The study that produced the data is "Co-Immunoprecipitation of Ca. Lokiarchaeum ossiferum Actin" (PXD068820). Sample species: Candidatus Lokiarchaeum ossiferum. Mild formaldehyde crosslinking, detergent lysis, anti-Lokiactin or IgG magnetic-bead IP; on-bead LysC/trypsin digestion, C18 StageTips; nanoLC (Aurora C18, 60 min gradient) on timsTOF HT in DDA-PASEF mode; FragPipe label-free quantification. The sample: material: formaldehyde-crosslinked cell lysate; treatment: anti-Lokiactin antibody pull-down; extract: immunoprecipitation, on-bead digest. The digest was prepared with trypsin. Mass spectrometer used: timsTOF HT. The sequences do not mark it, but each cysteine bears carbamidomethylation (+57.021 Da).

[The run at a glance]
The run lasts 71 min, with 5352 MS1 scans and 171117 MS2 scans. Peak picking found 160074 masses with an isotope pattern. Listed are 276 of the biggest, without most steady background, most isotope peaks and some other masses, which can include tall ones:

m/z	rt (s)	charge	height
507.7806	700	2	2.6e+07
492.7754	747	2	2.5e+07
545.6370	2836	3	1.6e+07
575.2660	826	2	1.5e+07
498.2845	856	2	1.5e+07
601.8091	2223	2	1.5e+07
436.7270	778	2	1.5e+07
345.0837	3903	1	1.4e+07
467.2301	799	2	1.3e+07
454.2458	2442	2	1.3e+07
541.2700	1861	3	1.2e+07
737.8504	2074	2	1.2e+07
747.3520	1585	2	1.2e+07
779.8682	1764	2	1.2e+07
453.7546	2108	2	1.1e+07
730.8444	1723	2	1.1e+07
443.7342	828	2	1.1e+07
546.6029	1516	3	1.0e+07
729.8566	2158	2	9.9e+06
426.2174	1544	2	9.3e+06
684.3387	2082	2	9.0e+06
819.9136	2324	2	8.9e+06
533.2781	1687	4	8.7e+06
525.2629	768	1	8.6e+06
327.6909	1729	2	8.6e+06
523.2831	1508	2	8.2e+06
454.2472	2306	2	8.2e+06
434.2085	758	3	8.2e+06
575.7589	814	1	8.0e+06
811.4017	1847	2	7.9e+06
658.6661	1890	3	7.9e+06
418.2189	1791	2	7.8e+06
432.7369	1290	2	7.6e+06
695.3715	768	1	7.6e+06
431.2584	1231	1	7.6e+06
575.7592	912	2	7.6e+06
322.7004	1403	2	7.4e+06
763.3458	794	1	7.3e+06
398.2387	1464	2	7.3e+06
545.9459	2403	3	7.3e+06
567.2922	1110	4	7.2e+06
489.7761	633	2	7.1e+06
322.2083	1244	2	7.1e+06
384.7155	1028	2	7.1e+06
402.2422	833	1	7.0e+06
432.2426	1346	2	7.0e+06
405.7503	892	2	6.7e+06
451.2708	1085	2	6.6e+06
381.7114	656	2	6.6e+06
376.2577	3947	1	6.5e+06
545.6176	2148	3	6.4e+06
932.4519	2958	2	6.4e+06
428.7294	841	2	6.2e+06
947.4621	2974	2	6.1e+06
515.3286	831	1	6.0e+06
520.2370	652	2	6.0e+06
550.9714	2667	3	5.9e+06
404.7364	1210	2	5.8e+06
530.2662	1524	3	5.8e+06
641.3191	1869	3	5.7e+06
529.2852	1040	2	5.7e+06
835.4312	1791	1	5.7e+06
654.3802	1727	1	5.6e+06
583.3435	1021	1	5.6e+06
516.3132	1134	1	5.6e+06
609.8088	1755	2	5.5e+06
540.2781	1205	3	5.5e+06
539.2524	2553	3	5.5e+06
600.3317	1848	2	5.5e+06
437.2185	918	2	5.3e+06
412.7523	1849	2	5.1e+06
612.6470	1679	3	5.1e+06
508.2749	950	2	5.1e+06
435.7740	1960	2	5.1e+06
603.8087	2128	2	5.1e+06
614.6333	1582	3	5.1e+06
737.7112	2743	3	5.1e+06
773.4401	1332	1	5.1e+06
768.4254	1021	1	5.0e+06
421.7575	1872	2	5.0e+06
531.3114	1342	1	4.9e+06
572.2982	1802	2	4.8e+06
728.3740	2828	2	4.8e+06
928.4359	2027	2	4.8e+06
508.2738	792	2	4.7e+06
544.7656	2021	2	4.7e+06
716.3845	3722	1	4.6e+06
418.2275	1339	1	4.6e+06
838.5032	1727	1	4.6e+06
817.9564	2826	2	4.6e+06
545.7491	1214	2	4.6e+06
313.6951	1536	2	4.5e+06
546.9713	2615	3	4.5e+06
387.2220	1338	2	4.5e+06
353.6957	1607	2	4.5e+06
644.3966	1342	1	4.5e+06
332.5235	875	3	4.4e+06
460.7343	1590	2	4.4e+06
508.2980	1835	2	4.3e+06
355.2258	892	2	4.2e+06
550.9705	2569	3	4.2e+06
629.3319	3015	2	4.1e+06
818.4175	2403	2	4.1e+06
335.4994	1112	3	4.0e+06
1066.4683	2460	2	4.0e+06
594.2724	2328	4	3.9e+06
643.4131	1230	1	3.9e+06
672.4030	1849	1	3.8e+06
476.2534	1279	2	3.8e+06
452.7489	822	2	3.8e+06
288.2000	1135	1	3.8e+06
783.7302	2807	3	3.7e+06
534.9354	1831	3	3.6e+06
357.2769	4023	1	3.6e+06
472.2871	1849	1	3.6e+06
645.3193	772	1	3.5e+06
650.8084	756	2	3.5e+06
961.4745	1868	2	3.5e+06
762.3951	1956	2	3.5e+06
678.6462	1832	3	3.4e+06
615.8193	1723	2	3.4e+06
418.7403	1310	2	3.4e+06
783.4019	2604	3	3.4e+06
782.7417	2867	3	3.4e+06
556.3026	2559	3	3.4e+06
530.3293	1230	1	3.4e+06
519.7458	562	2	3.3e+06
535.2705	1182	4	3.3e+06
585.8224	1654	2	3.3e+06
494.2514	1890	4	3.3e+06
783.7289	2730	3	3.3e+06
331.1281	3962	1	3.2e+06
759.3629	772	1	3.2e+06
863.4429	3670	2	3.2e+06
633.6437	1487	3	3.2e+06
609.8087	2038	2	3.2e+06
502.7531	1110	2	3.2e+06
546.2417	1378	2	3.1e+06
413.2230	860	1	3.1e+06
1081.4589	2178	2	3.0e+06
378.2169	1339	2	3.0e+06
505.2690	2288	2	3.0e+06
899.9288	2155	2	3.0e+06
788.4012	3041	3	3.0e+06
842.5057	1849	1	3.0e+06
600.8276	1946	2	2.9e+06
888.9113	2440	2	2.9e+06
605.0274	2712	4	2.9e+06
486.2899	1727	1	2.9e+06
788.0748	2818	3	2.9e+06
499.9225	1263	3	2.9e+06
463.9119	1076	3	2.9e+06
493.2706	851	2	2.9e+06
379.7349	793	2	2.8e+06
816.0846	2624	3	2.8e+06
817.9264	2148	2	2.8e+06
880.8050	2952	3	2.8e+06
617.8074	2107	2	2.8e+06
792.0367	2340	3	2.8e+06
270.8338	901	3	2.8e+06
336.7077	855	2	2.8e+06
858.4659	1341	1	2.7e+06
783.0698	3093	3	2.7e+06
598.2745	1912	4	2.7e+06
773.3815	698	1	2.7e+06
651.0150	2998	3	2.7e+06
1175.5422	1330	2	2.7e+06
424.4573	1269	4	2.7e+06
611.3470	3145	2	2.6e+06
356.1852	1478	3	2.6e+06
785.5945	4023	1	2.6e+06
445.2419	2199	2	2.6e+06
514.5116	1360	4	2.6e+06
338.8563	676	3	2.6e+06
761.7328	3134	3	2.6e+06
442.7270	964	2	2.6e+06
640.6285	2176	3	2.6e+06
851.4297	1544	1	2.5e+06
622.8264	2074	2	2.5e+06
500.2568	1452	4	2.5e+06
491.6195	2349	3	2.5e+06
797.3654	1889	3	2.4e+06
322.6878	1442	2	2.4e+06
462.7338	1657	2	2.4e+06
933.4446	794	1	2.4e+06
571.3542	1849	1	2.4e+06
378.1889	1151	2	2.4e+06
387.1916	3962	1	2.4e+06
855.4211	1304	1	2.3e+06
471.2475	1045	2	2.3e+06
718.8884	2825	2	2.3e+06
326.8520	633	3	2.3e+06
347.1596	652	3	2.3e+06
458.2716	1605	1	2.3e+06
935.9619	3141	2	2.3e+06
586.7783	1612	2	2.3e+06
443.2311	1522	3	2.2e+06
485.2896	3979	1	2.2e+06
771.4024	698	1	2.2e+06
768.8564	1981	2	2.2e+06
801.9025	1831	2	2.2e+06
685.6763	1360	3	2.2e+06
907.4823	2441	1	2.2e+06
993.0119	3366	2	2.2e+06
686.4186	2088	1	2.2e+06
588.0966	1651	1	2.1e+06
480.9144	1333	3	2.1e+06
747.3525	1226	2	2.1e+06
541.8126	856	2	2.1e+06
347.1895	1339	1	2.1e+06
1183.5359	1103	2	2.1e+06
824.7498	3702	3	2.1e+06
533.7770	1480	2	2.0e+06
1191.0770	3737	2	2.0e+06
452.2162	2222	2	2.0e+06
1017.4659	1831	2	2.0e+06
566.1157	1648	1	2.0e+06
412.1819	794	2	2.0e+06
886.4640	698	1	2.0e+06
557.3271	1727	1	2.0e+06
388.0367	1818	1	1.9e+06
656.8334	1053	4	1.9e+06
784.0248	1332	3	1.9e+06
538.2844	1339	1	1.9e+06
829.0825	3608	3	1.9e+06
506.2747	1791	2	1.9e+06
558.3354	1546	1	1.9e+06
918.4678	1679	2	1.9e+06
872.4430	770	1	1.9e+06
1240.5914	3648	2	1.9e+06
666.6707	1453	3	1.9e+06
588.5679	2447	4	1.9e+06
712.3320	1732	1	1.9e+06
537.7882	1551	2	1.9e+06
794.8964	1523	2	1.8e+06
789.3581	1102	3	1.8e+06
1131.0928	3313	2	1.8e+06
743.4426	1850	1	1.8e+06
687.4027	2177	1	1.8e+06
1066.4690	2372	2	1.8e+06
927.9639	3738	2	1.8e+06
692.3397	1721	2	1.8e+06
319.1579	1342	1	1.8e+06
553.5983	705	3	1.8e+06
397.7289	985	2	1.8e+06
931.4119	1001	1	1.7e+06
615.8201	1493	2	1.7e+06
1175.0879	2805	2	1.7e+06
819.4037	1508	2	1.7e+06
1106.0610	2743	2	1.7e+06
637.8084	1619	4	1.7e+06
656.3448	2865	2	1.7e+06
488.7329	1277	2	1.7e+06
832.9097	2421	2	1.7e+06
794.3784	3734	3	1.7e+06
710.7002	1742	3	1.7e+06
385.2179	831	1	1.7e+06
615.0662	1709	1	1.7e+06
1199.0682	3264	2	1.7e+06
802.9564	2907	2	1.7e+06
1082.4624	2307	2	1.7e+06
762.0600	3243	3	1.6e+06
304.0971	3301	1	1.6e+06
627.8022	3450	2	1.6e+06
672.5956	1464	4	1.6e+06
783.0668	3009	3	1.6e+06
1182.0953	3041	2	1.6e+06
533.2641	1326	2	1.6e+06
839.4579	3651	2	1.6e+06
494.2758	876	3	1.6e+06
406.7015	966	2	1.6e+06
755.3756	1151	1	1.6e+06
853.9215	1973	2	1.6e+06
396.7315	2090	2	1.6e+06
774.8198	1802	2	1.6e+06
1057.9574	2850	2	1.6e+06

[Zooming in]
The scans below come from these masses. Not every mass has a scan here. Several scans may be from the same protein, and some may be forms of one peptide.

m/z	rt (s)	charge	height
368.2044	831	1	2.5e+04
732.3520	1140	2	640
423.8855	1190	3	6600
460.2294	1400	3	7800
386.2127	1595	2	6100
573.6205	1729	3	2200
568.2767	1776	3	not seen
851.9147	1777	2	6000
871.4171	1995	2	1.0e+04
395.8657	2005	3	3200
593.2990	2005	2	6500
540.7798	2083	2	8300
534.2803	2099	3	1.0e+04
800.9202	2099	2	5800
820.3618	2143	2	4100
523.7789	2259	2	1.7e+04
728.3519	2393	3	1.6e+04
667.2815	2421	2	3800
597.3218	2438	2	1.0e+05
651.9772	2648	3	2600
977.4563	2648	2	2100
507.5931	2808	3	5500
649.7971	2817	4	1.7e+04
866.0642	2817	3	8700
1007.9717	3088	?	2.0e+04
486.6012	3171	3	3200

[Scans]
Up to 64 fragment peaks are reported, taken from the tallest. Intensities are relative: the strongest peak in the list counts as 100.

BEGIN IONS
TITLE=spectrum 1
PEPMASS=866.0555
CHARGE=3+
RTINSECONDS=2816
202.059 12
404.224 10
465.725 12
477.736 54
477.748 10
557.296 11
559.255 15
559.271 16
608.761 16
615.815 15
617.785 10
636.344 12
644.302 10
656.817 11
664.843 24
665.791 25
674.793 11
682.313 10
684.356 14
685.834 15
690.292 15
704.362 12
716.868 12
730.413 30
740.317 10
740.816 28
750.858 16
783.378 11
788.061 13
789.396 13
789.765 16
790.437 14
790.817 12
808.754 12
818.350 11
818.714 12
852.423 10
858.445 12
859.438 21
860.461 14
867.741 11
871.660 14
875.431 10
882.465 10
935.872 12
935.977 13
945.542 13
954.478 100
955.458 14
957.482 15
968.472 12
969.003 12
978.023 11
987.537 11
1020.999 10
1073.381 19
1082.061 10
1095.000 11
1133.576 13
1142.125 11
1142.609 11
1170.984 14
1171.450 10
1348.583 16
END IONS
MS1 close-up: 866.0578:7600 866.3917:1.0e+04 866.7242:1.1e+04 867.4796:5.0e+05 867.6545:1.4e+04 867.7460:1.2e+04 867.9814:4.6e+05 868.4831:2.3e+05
Sequence: AAIEGEHYEFSNMYPEMLEHAK (weak, 60%)
Ions assigned: 954.478 [y8], 477.736 [y8++], 559.271 [y9++], 1170.984 [y19++], 1348.583 [b12], 674.793 [b12++], 740.317 [b13++], 608.761 [b11-H2O++], 665.791 [b12-H2O++]

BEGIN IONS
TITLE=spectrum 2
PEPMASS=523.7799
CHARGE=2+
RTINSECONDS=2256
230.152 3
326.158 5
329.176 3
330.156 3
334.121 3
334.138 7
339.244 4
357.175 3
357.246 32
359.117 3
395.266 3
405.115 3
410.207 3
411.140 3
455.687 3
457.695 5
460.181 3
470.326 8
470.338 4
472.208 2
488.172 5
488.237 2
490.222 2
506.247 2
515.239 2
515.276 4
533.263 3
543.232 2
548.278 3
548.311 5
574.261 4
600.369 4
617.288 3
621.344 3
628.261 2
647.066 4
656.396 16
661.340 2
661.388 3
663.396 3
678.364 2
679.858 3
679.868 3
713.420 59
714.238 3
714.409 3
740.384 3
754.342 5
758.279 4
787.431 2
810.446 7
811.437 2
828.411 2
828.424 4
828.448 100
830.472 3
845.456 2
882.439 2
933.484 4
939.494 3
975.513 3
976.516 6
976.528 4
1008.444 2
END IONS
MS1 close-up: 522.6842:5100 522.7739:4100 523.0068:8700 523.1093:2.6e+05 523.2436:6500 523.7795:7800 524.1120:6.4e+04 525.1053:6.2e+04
Sequence: AFDGGEIPIK (very strong, 99%)
Ions assigned: 357.246 [y3], 470.338 [y4], 656.396 [y6], 713.420 [y7], 828.448 [y8], 975.513 [y9], 334.138 [b3], 810.446 [y8-H2O], 882.439 [b9-H2O], 515.276 [precursor-NH3++], 357.175 [int. GGEI], 359.117 [int. DGGE]

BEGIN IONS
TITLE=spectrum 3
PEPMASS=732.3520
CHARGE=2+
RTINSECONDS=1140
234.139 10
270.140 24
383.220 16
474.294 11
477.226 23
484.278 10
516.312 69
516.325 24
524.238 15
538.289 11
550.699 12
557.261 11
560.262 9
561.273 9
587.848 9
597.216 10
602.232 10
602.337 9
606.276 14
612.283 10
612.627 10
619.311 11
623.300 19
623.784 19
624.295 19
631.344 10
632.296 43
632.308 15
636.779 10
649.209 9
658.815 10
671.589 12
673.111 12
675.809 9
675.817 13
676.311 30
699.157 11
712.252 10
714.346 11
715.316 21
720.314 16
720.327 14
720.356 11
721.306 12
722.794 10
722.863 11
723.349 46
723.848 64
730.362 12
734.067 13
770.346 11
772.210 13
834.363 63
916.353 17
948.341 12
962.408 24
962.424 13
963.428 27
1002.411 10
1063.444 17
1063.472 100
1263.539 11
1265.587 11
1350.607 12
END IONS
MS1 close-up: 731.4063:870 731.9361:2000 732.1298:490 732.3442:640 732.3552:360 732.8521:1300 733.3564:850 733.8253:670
Sequence: ISSLTQNDQNESK (very strong, 99%)
Ions assigned: 477.226 [y4], 720.314 [y6], 834.363 [y7], 962.424 [y8], 1063.472 [y9], 632.296 [y11++], 1350.607 [y12], 675.809 [y12++], 623.300 [y11-H2O++], 623.784 [y11-NH3++], 270.140 [b3-H2O], 484.278 [b5-H2O], 723.349 [precursor-H2O++], 723.848 [precursor-NH3++]

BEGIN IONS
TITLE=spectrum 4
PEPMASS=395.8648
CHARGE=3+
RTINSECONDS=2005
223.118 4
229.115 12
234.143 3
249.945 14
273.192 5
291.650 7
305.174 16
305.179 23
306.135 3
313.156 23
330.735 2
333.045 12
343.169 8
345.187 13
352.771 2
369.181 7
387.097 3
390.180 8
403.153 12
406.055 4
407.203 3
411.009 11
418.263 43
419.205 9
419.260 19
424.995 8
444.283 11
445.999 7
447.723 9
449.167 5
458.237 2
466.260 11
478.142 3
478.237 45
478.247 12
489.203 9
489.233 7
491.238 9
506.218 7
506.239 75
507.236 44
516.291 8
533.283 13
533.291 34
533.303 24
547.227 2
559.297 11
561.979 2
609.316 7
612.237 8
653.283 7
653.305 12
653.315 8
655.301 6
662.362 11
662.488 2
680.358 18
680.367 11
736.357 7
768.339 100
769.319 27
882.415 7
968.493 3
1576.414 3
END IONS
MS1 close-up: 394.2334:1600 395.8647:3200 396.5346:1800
Sequence: ARDYFDIASK (very strong, 99%)
Ions assigned: 234.143 [y2], 305.179 [y3], 418.263 [y4], 533.291 [y5], 680.358 [y6], 343.169 [b3], 506.239 [b4], 653.305 [b5], 768.339 [b6], 662.362 [y6-H2O], 489.203 [b4-NH3], 478.237 [a4]

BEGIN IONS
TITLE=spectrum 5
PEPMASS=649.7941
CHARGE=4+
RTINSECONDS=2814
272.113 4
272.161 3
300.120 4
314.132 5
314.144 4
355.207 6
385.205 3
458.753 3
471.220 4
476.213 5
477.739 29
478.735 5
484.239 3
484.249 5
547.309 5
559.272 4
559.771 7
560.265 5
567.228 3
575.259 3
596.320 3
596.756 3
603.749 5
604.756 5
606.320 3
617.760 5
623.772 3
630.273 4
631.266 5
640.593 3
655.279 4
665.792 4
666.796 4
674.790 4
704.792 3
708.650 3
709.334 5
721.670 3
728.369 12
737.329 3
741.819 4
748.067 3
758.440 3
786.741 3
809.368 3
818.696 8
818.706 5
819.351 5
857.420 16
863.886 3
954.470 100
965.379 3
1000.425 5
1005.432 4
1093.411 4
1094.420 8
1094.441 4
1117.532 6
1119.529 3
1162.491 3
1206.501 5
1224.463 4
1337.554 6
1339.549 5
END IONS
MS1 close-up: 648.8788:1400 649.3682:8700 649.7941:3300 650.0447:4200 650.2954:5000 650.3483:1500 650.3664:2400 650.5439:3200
Sequence: AAIEGEHYEFSNMYPEMLEHAK (very strong, 99%)
Ions assigned: 355.207 [y3], 484.249 [y4], 728.369 [y6], 857.420 [y7], 954.470 [y8], 477.739 [y8++], 1117.532 [y9], 559.272 [y9++], 630.273 [y15+++], 818.696 [y20+++], 385.205 [b4], 1000.425 [b9], 617.760 [b11++], 674.790 [b12++], 1162.491 [y19-NH3++], 665.792 [b12-H2O++], 737.329 [int. PEMLEH]

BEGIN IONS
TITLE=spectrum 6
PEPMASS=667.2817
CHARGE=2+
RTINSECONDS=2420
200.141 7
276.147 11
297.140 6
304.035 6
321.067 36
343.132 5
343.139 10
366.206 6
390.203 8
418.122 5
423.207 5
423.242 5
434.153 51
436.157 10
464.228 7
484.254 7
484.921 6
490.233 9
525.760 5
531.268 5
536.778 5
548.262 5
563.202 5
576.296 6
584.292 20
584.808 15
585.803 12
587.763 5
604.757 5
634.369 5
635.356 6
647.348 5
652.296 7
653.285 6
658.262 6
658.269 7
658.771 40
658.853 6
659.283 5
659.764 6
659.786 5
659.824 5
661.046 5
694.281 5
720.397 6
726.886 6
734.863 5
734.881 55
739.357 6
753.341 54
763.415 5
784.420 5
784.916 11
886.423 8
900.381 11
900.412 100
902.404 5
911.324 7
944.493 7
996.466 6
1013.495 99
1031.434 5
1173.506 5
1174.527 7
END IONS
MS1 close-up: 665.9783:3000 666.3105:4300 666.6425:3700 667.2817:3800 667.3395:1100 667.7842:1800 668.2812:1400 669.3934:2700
Sequence: CCIFTNDFEK (very strong, 99%)
Ions assigned: 652.296 [y5], 753.341 [y6], 900.412 [y7], 1013.495 [y8], 321.067 [b2], 434.153 [b3], 996.466 [y8-NH3], 563.202 [b4-H2O], 658.269 [precursor-H2O++], 658.771 [precursor-NH3++]

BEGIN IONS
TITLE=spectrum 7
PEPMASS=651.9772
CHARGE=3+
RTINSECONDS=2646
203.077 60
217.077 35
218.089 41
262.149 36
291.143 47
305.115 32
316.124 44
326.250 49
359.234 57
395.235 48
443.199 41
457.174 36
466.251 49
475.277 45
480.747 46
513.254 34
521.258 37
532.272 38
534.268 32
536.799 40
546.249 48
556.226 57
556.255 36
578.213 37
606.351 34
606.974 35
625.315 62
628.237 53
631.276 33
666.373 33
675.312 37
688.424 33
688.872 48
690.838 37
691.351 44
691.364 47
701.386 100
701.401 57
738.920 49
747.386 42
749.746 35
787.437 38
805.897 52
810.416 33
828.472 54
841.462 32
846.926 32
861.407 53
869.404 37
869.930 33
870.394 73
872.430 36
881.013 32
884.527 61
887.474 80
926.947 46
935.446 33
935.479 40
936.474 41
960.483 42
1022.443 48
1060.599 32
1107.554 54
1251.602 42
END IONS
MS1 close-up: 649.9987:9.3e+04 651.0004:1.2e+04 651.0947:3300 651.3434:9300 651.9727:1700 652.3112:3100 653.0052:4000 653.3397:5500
Sequence: SEEDLMAAFAGESQANRK (strong, 90%)
Ions assigned: 960.483 [y9], 480.747 [y9++], 1107.554 [y10], 625.315 [y12++], 690.838 [y13++], 747.386 [y14++], 869.404 [y16++], 872.430 [y8-NH3], 556.226 [b5-H2O]

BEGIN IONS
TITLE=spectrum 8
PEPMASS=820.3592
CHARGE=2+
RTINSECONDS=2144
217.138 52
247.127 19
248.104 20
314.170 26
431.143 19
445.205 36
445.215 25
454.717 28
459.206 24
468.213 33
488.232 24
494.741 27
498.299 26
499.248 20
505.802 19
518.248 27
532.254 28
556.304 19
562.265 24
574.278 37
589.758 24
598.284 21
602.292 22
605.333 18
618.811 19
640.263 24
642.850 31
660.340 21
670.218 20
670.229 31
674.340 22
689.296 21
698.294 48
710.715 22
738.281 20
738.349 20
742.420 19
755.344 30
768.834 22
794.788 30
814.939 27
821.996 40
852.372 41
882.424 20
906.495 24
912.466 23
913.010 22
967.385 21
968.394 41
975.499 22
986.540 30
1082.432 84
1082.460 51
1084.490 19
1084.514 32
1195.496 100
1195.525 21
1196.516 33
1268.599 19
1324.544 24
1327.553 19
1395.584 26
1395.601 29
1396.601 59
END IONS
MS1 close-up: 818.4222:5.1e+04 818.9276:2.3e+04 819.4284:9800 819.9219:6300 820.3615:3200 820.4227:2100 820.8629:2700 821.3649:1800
Sequence: MIAEIDDDYSNPEK (very strong, 99%)
Ions assigned: 574.278 [y5], 852.372 [y7], 967.385 [y8], 1082.432 [y9], 1195.525 [y10], 1324.544 [y11], 1395.584 [y12], 698.294 [y12++], 445.215 [b4], 589.758 [y10-NH3++], 689.296 [y12-H2O++], 217.138 [a2], 314.170 [int. IAE]

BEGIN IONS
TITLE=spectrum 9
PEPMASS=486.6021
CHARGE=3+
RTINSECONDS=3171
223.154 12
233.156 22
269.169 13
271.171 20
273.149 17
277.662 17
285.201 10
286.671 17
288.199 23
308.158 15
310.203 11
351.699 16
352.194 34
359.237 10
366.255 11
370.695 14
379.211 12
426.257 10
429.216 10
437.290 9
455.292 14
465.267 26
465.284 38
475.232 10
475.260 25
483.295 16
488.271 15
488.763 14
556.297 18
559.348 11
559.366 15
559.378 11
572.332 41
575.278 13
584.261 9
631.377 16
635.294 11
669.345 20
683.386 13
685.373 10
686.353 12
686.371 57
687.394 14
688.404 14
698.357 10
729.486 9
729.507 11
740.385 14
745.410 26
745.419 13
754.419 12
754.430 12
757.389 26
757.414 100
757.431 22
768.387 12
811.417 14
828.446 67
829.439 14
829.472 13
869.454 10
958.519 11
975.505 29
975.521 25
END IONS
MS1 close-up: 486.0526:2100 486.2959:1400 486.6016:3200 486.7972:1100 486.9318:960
Sequence: QALGIFAANFHLR (very strong, 99%)
Ions assigned: 572.332 [y4], 286.671 [y4++], 686.371 [y5], 757.414 [y6], 379.211 [y6++], 828.446 [y7], 975.521 [y8], 483.295 [b5], 669.345 [y5-NH3], 740.385 [y6-NH3], 370.695 [y6-NH3++], 811.417 [y7-NH3], 465.284 [b5-H2O], 683.386 [b7-H2O], 754.419 [b8-H2O], 869.454 [b9-NH3]

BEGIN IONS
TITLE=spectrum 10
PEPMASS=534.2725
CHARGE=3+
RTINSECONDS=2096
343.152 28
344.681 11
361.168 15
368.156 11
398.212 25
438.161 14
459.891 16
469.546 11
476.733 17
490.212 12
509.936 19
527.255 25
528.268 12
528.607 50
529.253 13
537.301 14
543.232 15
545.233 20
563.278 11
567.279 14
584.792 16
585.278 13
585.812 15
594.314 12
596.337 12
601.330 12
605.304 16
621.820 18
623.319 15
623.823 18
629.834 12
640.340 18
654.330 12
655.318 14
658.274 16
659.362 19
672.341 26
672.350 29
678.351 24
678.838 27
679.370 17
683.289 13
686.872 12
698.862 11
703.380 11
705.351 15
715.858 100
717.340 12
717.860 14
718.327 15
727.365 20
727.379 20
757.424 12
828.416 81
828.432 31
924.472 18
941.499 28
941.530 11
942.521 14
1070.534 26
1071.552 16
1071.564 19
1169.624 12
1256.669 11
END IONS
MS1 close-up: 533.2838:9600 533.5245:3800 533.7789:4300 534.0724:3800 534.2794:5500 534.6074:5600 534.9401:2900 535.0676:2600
Sequence: GISSSVELTSIEHNK (very strong, 99%)
Ions assigned: 398.212 [y3], 527.255 [y4], 640.340 [y5], 727.379 [y6], 828.416 [y7], 941.499 [y8], 1070.534 [y9], 1169.624 [y10], 672.341 [y12++], 715.858 [y13++], 623.319 [y5-NH3], 924.472 [y8-NH3], 528.268 [precursor-H2O+++], 528.607 [precursor-NH3+++], 361.168 [int. SSSV]

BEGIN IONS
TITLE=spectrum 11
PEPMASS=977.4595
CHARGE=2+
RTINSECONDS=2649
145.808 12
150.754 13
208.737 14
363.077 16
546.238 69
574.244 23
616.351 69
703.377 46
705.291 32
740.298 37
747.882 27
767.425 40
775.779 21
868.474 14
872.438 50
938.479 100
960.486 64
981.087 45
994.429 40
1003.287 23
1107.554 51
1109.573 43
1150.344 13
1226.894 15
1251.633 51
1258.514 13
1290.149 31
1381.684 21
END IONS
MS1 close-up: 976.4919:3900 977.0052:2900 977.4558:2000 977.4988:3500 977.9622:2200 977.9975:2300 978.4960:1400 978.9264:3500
Sequence: SEEDLMAAFAGESQANRK (strong, 90%)
Ions assigned: 616.351 [y5], 703.377 [y6], 960.486 [y9], 1107.554 [y10], 574.244 [b5], 994.429 [b9], 872.438 [y8-NH3], 546.238 [a5]

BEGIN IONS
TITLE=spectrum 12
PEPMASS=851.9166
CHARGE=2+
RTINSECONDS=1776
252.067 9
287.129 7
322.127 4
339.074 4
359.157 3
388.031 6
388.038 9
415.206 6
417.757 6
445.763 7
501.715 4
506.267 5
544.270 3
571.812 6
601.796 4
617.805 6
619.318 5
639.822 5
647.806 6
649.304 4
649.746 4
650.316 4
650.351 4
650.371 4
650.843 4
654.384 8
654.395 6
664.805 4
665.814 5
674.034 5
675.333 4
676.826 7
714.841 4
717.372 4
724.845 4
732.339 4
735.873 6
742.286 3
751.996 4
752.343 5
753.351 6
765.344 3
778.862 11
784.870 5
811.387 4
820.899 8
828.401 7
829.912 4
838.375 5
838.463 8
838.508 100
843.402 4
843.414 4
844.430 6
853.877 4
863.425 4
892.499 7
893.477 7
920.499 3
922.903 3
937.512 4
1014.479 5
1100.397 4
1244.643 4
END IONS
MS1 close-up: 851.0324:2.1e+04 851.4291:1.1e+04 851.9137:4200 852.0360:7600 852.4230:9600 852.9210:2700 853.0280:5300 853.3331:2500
Sequence: KAEQSFHWANEVEK (strong, 90%)
Ions assigned: 752.343 [y12++], 544.270 [b5], 828.401 [b7], 1014.479 [b8], 664.805 [b11++], 778.862 [b13++], 843.402 [precursor-NH3++]

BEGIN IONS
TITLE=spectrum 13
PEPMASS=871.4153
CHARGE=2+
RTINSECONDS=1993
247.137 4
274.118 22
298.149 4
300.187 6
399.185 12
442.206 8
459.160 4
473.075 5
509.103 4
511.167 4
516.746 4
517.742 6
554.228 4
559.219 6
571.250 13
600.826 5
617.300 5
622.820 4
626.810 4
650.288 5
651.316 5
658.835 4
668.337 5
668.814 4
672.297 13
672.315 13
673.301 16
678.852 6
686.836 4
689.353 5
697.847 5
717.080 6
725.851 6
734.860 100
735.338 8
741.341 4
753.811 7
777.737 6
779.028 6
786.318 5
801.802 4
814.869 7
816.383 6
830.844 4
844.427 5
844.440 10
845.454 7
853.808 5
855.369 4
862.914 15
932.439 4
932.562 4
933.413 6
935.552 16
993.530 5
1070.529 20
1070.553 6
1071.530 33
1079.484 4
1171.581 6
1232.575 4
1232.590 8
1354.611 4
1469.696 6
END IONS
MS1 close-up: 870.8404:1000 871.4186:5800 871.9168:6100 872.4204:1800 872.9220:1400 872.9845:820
Sequence: ICPAETPEGPNCGLVK (strong, 90%)
Ions assigned: 844.440 [y8], 1070.529 [y10], 1171.581 [y11], 734.860 [y14++], 814.869 [y15++], 274.118 [b2], 442.206 [b4], 571.250 [b5], 672.297 [b6], 1354.611 [y13-NH3], 725.851 [y14-H2O++], 862.914 [precursor-NH3++], 399.185 [int. PAET]

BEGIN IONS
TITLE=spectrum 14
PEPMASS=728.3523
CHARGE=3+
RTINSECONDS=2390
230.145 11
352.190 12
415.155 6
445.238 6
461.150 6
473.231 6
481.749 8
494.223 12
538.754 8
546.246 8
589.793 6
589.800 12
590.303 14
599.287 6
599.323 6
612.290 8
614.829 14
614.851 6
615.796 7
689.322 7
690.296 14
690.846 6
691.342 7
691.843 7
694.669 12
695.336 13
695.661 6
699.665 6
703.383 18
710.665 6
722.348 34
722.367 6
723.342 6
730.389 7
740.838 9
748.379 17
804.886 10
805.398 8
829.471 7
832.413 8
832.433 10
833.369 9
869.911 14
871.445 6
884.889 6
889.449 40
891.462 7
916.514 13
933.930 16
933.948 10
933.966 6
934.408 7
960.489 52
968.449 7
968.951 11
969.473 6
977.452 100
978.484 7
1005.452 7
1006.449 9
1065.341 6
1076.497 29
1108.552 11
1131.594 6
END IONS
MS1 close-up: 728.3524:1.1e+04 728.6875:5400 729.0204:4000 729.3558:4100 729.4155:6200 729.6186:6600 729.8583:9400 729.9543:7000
Sequence: TKSEEDLMAAFAGESQANRK (very strong, 99%)
Ions assigned: 703.383 [y6], 352.190 [y6++], 832.433 [y7], 889.449 [y8], 960.489 [y9], 589.800 [y11++], 690.846 [y13++], 804.886 [y15++], 933.930 [y17++], 977.452 [y18++], 694.669 [y19+++], 230.145 [b2], 690.296 [b6], 934.408 [b8], 1005.452 [b9], 1076.497 [b10], 538.754 [b10++], 612.290 [b11++], 740.838 [b14++], 599.323 [y5-NH3], 871.445 [y8-H2O], 968.449 [y18-H2O++], 968.951 [y18-NH3++], 494.223 [b9-H2O++], 722.348 [precursor-H2O+++], 461.150 [int. SEED], 590.303 [y11++ isotope], 691.342 [y13++ isotope], 691.843 [y13++ 2nd isotope], 1006.449 [b9 isotope]

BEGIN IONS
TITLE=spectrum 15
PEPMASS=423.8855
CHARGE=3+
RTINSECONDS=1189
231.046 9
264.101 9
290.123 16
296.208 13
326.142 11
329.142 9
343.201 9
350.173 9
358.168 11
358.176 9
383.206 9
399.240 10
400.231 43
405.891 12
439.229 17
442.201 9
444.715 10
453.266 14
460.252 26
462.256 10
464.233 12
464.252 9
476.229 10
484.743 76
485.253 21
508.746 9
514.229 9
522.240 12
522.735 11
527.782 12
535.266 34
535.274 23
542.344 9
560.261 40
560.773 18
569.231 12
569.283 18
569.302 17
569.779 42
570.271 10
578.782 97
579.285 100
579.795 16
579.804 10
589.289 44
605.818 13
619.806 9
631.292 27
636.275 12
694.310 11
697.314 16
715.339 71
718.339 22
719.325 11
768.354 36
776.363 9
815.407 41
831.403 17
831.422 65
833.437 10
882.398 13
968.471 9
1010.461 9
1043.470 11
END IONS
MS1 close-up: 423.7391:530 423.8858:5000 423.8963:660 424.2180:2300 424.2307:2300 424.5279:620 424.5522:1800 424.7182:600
Sequence: LSTHLEEANQK (very strong, 99%)
Ions assigned: 460.252 [y4], 589.289 [y5], 718.339 [y6], 831.422 [y7], 968.471 [y8], 484.743 [y8++], 535.266 [y9++], 578.782 [y10++], 439.229 [b4], 476.229 [y8-NH3++], 569.779 [y10-H2O++], 570.271 [y10-NH3++], 579.285 [y10++ isotope]

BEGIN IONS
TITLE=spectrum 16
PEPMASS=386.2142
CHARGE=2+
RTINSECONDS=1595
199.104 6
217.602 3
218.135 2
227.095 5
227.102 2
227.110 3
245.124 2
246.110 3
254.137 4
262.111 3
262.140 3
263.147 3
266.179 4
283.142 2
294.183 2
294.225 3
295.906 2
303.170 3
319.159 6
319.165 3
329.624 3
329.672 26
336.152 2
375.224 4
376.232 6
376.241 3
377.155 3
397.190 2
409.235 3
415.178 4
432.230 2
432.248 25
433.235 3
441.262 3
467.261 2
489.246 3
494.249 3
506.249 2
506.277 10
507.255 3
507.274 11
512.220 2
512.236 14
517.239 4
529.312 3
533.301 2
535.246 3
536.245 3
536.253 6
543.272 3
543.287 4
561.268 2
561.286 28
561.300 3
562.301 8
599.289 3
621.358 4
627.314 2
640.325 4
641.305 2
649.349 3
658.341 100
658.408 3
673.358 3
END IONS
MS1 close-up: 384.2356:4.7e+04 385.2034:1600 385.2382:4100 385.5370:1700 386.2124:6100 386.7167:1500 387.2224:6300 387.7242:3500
Sequence: IPELGDK (very strong, 98%)
Ions assigned: 262.140 [y2], 319.159 [y3], 432.248 [y4], 561.286 [y5], 658.341 [y6], 329.672 [y6++], 543.272 [y5-H2O], 640.325 [y6-H2O], 641.305 [y6-NH3], 227.102 [int. PE], 512.236 [int. PELGD]

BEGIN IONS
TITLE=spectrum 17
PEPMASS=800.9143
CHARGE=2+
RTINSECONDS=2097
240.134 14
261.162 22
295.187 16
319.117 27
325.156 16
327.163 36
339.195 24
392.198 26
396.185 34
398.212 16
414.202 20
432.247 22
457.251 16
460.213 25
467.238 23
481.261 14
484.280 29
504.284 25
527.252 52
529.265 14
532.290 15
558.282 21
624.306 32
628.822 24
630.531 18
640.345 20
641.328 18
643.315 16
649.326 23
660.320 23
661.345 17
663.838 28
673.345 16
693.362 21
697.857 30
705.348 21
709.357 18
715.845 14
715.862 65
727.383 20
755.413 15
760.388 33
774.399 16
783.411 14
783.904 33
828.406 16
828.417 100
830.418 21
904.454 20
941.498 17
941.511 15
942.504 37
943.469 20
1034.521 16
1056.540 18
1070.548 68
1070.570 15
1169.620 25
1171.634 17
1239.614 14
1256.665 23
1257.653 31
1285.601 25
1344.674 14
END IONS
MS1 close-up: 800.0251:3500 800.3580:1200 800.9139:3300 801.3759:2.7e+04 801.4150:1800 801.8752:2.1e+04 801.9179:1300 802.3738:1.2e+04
The same neutral mass as scan 10, in a different charge state and at about the same time. The peaks in common include that scan's y4, y5, y6, y7, y8, y9, y10 and y13++.
Sequence: GISSSVELTSIEHNK (very strong, 99%)
Ions assigned: 398.212 [y3], 527.252 [y4], 640.345 [y5], 727.383 [y6], 828.417 [y7], 941.511 [y8], 1070.548 [y9], 1169.620 [y10], 1256.665 [y11], 628.822 [y11++], 715.862 [y13++], 660.320 [b7], 709.357 [y6-H2O], 1239.614 [y11-NH3], 663.838 [y12-NH3++], 240.134 [b3-H2O], 327.163 [b4-H2O], 414.202 [b5-H2O], 943.469 [b10-H2O], 1056.540 [b11-H2O]

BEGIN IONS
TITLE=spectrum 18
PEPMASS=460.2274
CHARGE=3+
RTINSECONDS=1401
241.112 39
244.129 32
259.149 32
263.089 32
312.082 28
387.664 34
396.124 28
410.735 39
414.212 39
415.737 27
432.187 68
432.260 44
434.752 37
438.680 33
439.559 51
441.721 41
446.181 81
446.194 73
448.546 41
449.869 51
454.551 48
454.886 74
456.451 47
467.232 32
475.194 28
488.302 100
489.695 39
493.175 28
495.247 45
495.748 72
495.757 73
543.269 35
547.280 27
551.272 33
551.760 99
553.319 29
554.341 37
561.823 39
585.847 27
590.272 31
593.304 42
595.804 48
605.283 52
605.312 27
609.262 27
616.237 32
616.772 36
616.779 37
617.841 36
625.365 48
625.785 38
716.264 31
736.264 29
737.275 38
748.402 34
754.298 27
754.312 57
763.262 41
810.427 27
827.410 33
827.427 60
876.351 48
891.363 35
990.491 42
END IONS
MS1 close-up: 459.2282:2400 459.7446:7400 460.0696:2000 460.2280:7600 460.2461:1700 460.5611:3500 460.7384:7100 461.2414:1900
Sequence: KMEYSDHLVEK (very strong, 99%)
Ions assigned: 488.302 [y4], 625.365 [y5], 827.427 [y7], 414.212 [y7++], 990.491 [y8], 495.748 [y8++], 625.785 [y10++], 754.312 [b6], 891.363 [b7], 446.181 [b7++], 616.779 [b10++], 551.272 [y9-H2O++], 551.760 [y9-NH3++], 737.275 [b6-NH3], 543.269 [b9-H2O++], 454.551 [precursor-NH3+++], 454.886 [precursor-NH3+++ isotope]

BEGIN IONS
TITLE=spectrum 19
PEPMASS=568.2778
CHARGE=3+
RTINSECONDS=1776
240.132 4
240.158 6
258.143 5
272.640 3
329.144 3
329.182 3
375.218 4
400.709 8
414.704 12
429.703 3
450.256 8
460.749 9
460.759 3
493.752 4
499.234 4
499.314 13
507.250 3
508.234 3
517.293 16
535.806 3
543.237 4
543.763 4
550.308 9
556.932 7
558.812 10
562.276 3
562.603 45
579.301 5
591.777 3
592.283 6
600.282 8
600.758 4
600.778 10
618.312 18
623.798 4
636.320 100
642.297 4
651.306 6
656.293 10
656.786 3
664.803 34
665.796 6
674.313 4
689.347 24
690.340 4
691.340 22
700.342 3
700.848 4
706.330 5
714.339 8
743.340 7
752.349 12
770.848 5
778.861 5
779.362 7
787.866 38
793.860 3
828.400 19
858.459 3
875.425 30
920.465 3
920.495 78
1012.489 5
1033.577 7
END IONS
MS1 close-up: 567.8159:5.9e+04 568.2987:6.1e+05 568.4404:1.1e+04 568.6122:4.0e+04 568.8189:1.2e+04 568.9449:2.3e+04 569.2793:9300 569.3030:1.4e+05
Same neutral mass as scan 12, at another charge and at about the same time. Shared peaks include that scan's b7, b11++, b13++ and y12++.
Sequence: KAEQSFHWANEVEK (very strong, 99%)
Ions assigned: 375.218 [y3], 618.312 [y5], 689.347 [y6], 875.425 [y7], 1012.489 [y8], 623.798 [y10++], 752.349 [y12++], 787.866 [y13++], 329.182 [b3], 272.640 [b5++], 691.340 [b6], 828.400 [b7], 414.704 [b7++], 600.282 [b10++], 664.803 [b11++], 714.339 [b12++], 778.861 [b13++], 258.143 [y2-H2O], 429.703 [y7-NH3++], 743.340 [y12-H2O++], 779.362 [y13-NH3++], 674.313 [b6-NH3], 499.234 [b8-NH3++], 591.777 [b10-NH3++], 656.293 [b11-NH3++], 562.276 [precursor-H2O+++], 562.603 [precursor-NH3+++], 329.144 [int. AEQ]

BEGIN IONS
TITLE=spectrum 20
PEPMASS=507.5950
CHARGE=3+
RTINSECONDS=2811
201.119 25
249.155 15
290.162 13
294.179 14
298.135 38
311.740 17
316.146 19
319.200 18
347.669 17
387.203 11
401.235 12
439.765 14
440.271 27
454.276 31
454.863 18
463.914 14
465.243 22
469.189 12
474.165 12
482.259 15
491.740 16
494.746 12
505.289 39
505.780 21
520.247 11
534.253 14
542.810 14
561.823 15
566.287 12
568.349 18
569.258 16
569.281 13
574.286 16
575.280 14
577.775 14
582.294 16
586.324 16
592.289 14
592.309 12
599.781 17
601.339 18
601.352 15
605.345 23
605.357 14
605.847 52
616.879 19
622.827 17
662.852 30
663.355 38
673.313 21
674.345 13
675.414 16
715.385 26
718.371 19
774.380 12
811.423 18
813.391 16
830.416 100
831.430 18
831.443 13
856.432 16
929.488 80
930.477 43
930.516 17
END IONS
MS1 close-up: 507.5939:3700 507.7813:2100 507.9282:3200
Sequence: YIDSIVDNFGIHK (very strong, 99%)
Ions assigned: 454.276 [y4], 601.339 [y5], 715.385 [y6], 830.416 [y7], 929.488 [y8], 465.243 [y8++], 622.827 [y11++], 592.289 [b5], 813.391 [y7-NH3], 574.286 [b5-H2O], 249.155 [a2]

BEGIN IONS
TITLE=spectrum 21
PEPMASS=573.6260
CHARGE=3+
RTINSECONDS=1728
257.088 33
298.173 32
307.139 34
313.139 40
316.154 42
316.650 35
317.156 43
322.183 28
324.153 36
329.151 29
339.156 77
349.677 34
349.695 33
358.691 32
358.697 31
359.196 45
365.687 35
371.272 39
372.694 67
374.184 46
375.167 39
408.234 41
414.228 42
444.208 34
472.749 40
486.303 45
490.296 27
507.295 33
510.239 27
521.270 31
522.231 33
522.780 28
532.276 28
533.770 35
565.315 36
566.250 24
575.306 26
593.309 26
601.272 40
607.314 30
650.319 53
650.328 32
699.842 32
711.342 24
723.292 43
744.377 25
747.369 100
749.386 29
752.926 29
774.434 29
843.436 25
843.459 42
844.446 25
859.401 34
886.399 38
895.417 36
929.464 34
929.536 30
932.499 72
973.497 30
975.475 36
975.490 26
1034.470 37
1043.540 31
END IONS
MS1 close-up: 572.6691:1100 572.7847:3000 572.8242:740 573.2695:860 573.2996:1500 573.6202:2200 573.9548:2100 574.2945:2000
Sequence: HLAHDGIVEPETICK (very strong, 99%)
Ions assigned: 307.139 [y2], 521.270 [y4], 650.319 [y5], 747.369 [y6], 374.184 [y6++], 975.475 [y8], 322.183 [b3], 316.154 [b6++], 744.377 [b7], 372.694 [b7++], 843.436 [b8], 316.650 [y5-H2O++], 859.401 [y7-NH3], 375.167 [int. TIC], 844.446 [b8 isotope]

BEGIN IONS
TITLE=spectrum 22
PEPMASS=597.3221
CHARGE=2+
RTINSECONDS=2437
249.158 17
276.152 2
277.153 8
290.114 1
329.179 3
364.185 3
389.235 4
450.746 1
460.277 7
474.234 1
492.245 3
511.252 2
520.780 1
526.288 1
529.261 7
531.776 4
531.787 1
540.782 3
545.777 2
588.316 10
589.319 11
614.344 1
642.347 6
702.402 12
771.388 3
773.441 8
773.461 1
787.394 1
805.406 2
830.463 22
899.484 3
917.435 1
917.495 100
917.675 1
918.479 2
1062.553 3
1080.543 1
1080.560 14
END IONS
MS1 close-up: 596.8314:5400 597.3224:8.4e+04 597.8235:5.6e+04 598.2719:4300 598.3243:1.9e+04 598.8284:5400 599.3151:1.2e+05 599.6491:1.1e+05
Sequence: LYSGALEAIEK (very strong, 99%)
Ions assigned: 276.152 [y2], 389.235 [y3], 460.277 [y4], 589.319 [y5], 702.402 [y6], 773.441 [y7], 830.463 [y8], 917.495 [y9], 1080.560 [y10], 540.782 [y10++], 277.153 [b2], 364.185 [b3], 492.245 [b5], 805.406 [b8], 918.479 [b9], 899.484 [y9-H2O], 1062.553 [y10-H2O], 531.776 [y10-H2O++], 474.234 [b5-H2O], 787.394 [b8-H2O], 249.158 [a2], 588.316 [precursor-H2O++], 329.179 [int. SGAL]

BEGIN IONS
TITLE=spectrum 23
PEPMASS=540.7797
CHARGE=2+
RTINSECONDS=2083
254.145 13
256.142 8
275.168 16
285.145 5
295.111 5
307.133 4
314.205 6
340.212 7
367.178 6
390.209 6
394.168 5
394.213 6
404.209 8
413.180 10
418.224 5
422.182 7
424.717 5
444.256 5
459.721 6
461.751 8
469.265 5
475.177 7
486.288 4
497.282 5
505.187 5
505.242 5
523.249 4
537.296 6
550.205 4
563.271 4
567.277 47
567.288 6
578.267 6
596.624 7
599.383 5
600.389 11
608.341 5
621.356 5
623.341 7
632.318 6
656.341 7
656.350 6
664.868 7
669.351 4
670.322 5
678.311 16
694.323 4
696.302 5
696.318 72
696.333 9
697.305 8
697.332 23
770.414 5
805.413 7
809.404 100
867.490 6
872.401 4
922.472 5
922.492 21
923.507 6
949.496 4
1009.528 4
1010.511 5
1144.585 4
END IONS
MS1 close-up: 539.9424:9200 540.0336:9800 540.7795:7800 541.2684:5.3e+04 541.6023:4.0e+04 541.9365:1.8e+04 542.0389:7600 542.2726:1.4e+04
Sequence: ASLLEYEAGK (very strong, 99%)
Ions assigned: 275.168 [y3], 404.209 [y4], 567.277 [y5], 696.318 [y6], 809.404 [y7], 922.492 [y8], 461.751 [y8++], 1009.528 [y9], 678.311 [y6-H2O], 254.145 [b3-H2O], 314.205 [int. SLL]

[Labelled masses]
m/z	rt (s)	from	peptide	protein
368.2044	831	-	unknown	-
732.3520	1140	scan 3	ISSLTQNDQNESK	Chromosome partition protein Smc (A0ABY6HWM7)
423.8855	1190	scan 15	LSTHLEEANQK	Chromosome partition protein Smc (A0ABY6HWM7)
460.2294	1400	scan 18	KMEYSDHLVEK	Chromosome partition protein Smc (A0ABY6HWM7)
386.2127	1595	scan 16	IPELGDK	DNA-directed RNA polymerase subunit beta (A0ABY6HSL7)
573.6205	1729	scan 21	HLAHDGIVEPETICK	DNA-directed RNA polymerase subunit beta (A0ABY6HSL7)
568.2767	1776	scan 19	KAEQSFHWANEVEK	Rubrerythrin (A0ABY6HKI0)
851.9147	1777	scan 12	KAEQSFHWANEVEK	Rubrerythrin (A0ABY6HKI0)
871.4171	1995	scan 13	ICPAETPEGPNCGLVK	DNA-directed RNA polymerase subunit beta (A0ABY6HSL7)
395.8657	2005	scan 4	ARDYFDIASK	Tetratricopeptide repeat protein (A0ABY6I0I9)
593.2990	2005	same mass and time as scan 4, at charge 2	ARDYFDIASK	Tetratricopeptide repeat protein (A0ABY6I0I9)
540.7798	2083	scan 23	ASLLEYEAGK	Tetratricopeptide repeat protein (A0ABY6I0I9)
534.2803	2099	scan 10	GISSSVELTSIEHNK	Chromosome partition protein Smc (A0ABY6HWM7)
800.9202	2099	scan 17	GISSSVELTSIEHNK	Chromosome partition protein Smc (A0ABY6HWM7)
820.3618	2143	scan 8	MIAEIDDDYSNPEK	Chromosome partition protein Smc (A0ABY6HWM7)
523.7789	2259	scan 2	AFDGGEIPIK	Tetratricopeptide repeat protein (A0ABY6I0I9)
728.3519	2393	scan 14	TKSEEDLMAAFAGESQANRK	Rubrerythrin (A0ABY6HKI0)
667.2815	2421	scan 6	CCIFTNDFEK	Tetratricopeptide repeat protein (A0ABY6I0I9)
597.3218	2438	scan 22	LYSGALEAIEK	Rubrerythrin (A0ABY6HKI0)
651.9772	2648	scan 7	SEEDLMAAFAGESQANRK	Rubrerythrin (A0ABY6HKI0)
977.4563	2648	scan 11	SEEDLMAAFAGESQANRK	Rubrerythrin (A0ABY6HKI0)
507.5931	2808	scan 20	YIDSIVDNFGIHK	Tetratricopeptide repeat protein (A0ABY6I0I9)
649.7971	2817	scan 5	AAIEGEHYEFSNMYPEMLEHAK	Rubrerythrin (A0ABY6HKI0)
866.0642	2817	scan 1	AAIEGEHYEFSNMYPEMLEHAK (uncertain)	Rubrerythrin (A0ABY6HKI0), if the peptide is right
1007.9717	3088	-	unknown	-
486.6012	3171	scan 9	QALGIFAANFHLR	DNA-directed RNA polymerase subunit beta (A0ABY6HSL7)

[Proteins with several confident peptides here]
- Scans 2, 4, 6, 20 and 23: 5 peptides of Tetratricopeptide repeat protein (NEF87_004616, A0ABY6I0I9). These scans cover residues 73-102, 175-187 and 406-415 of its 441 residues.
- Scans 3, 8, 10, 15, 17 and 18: 5 peptides of Chromosome partition protein Smc (NEF87_004195, A0ABY6HWM7). These scans cover residues 24-38, 143-167, 236-246 and 314-326 of its 380 residues.
- Scans 5, 7, 11, 12, 14, 19 and 22: 5 peptides of Rubrerythrin (NEF87_000310, A0ABY6HKI0). These scans cover residues 2-21, 71-92, 98-111 and 116-126 of its 167 residues. Scan 1 may belong here too.
- Scans 9, 13, 16 and 21: 4 peptides of DNA-directed RNA polymerase subunit beta (NEF87_002137, A0ABY6HSL7). These scans cover residues 475-490, 684-696, 800-814 and 882-888 of its 1130 residues.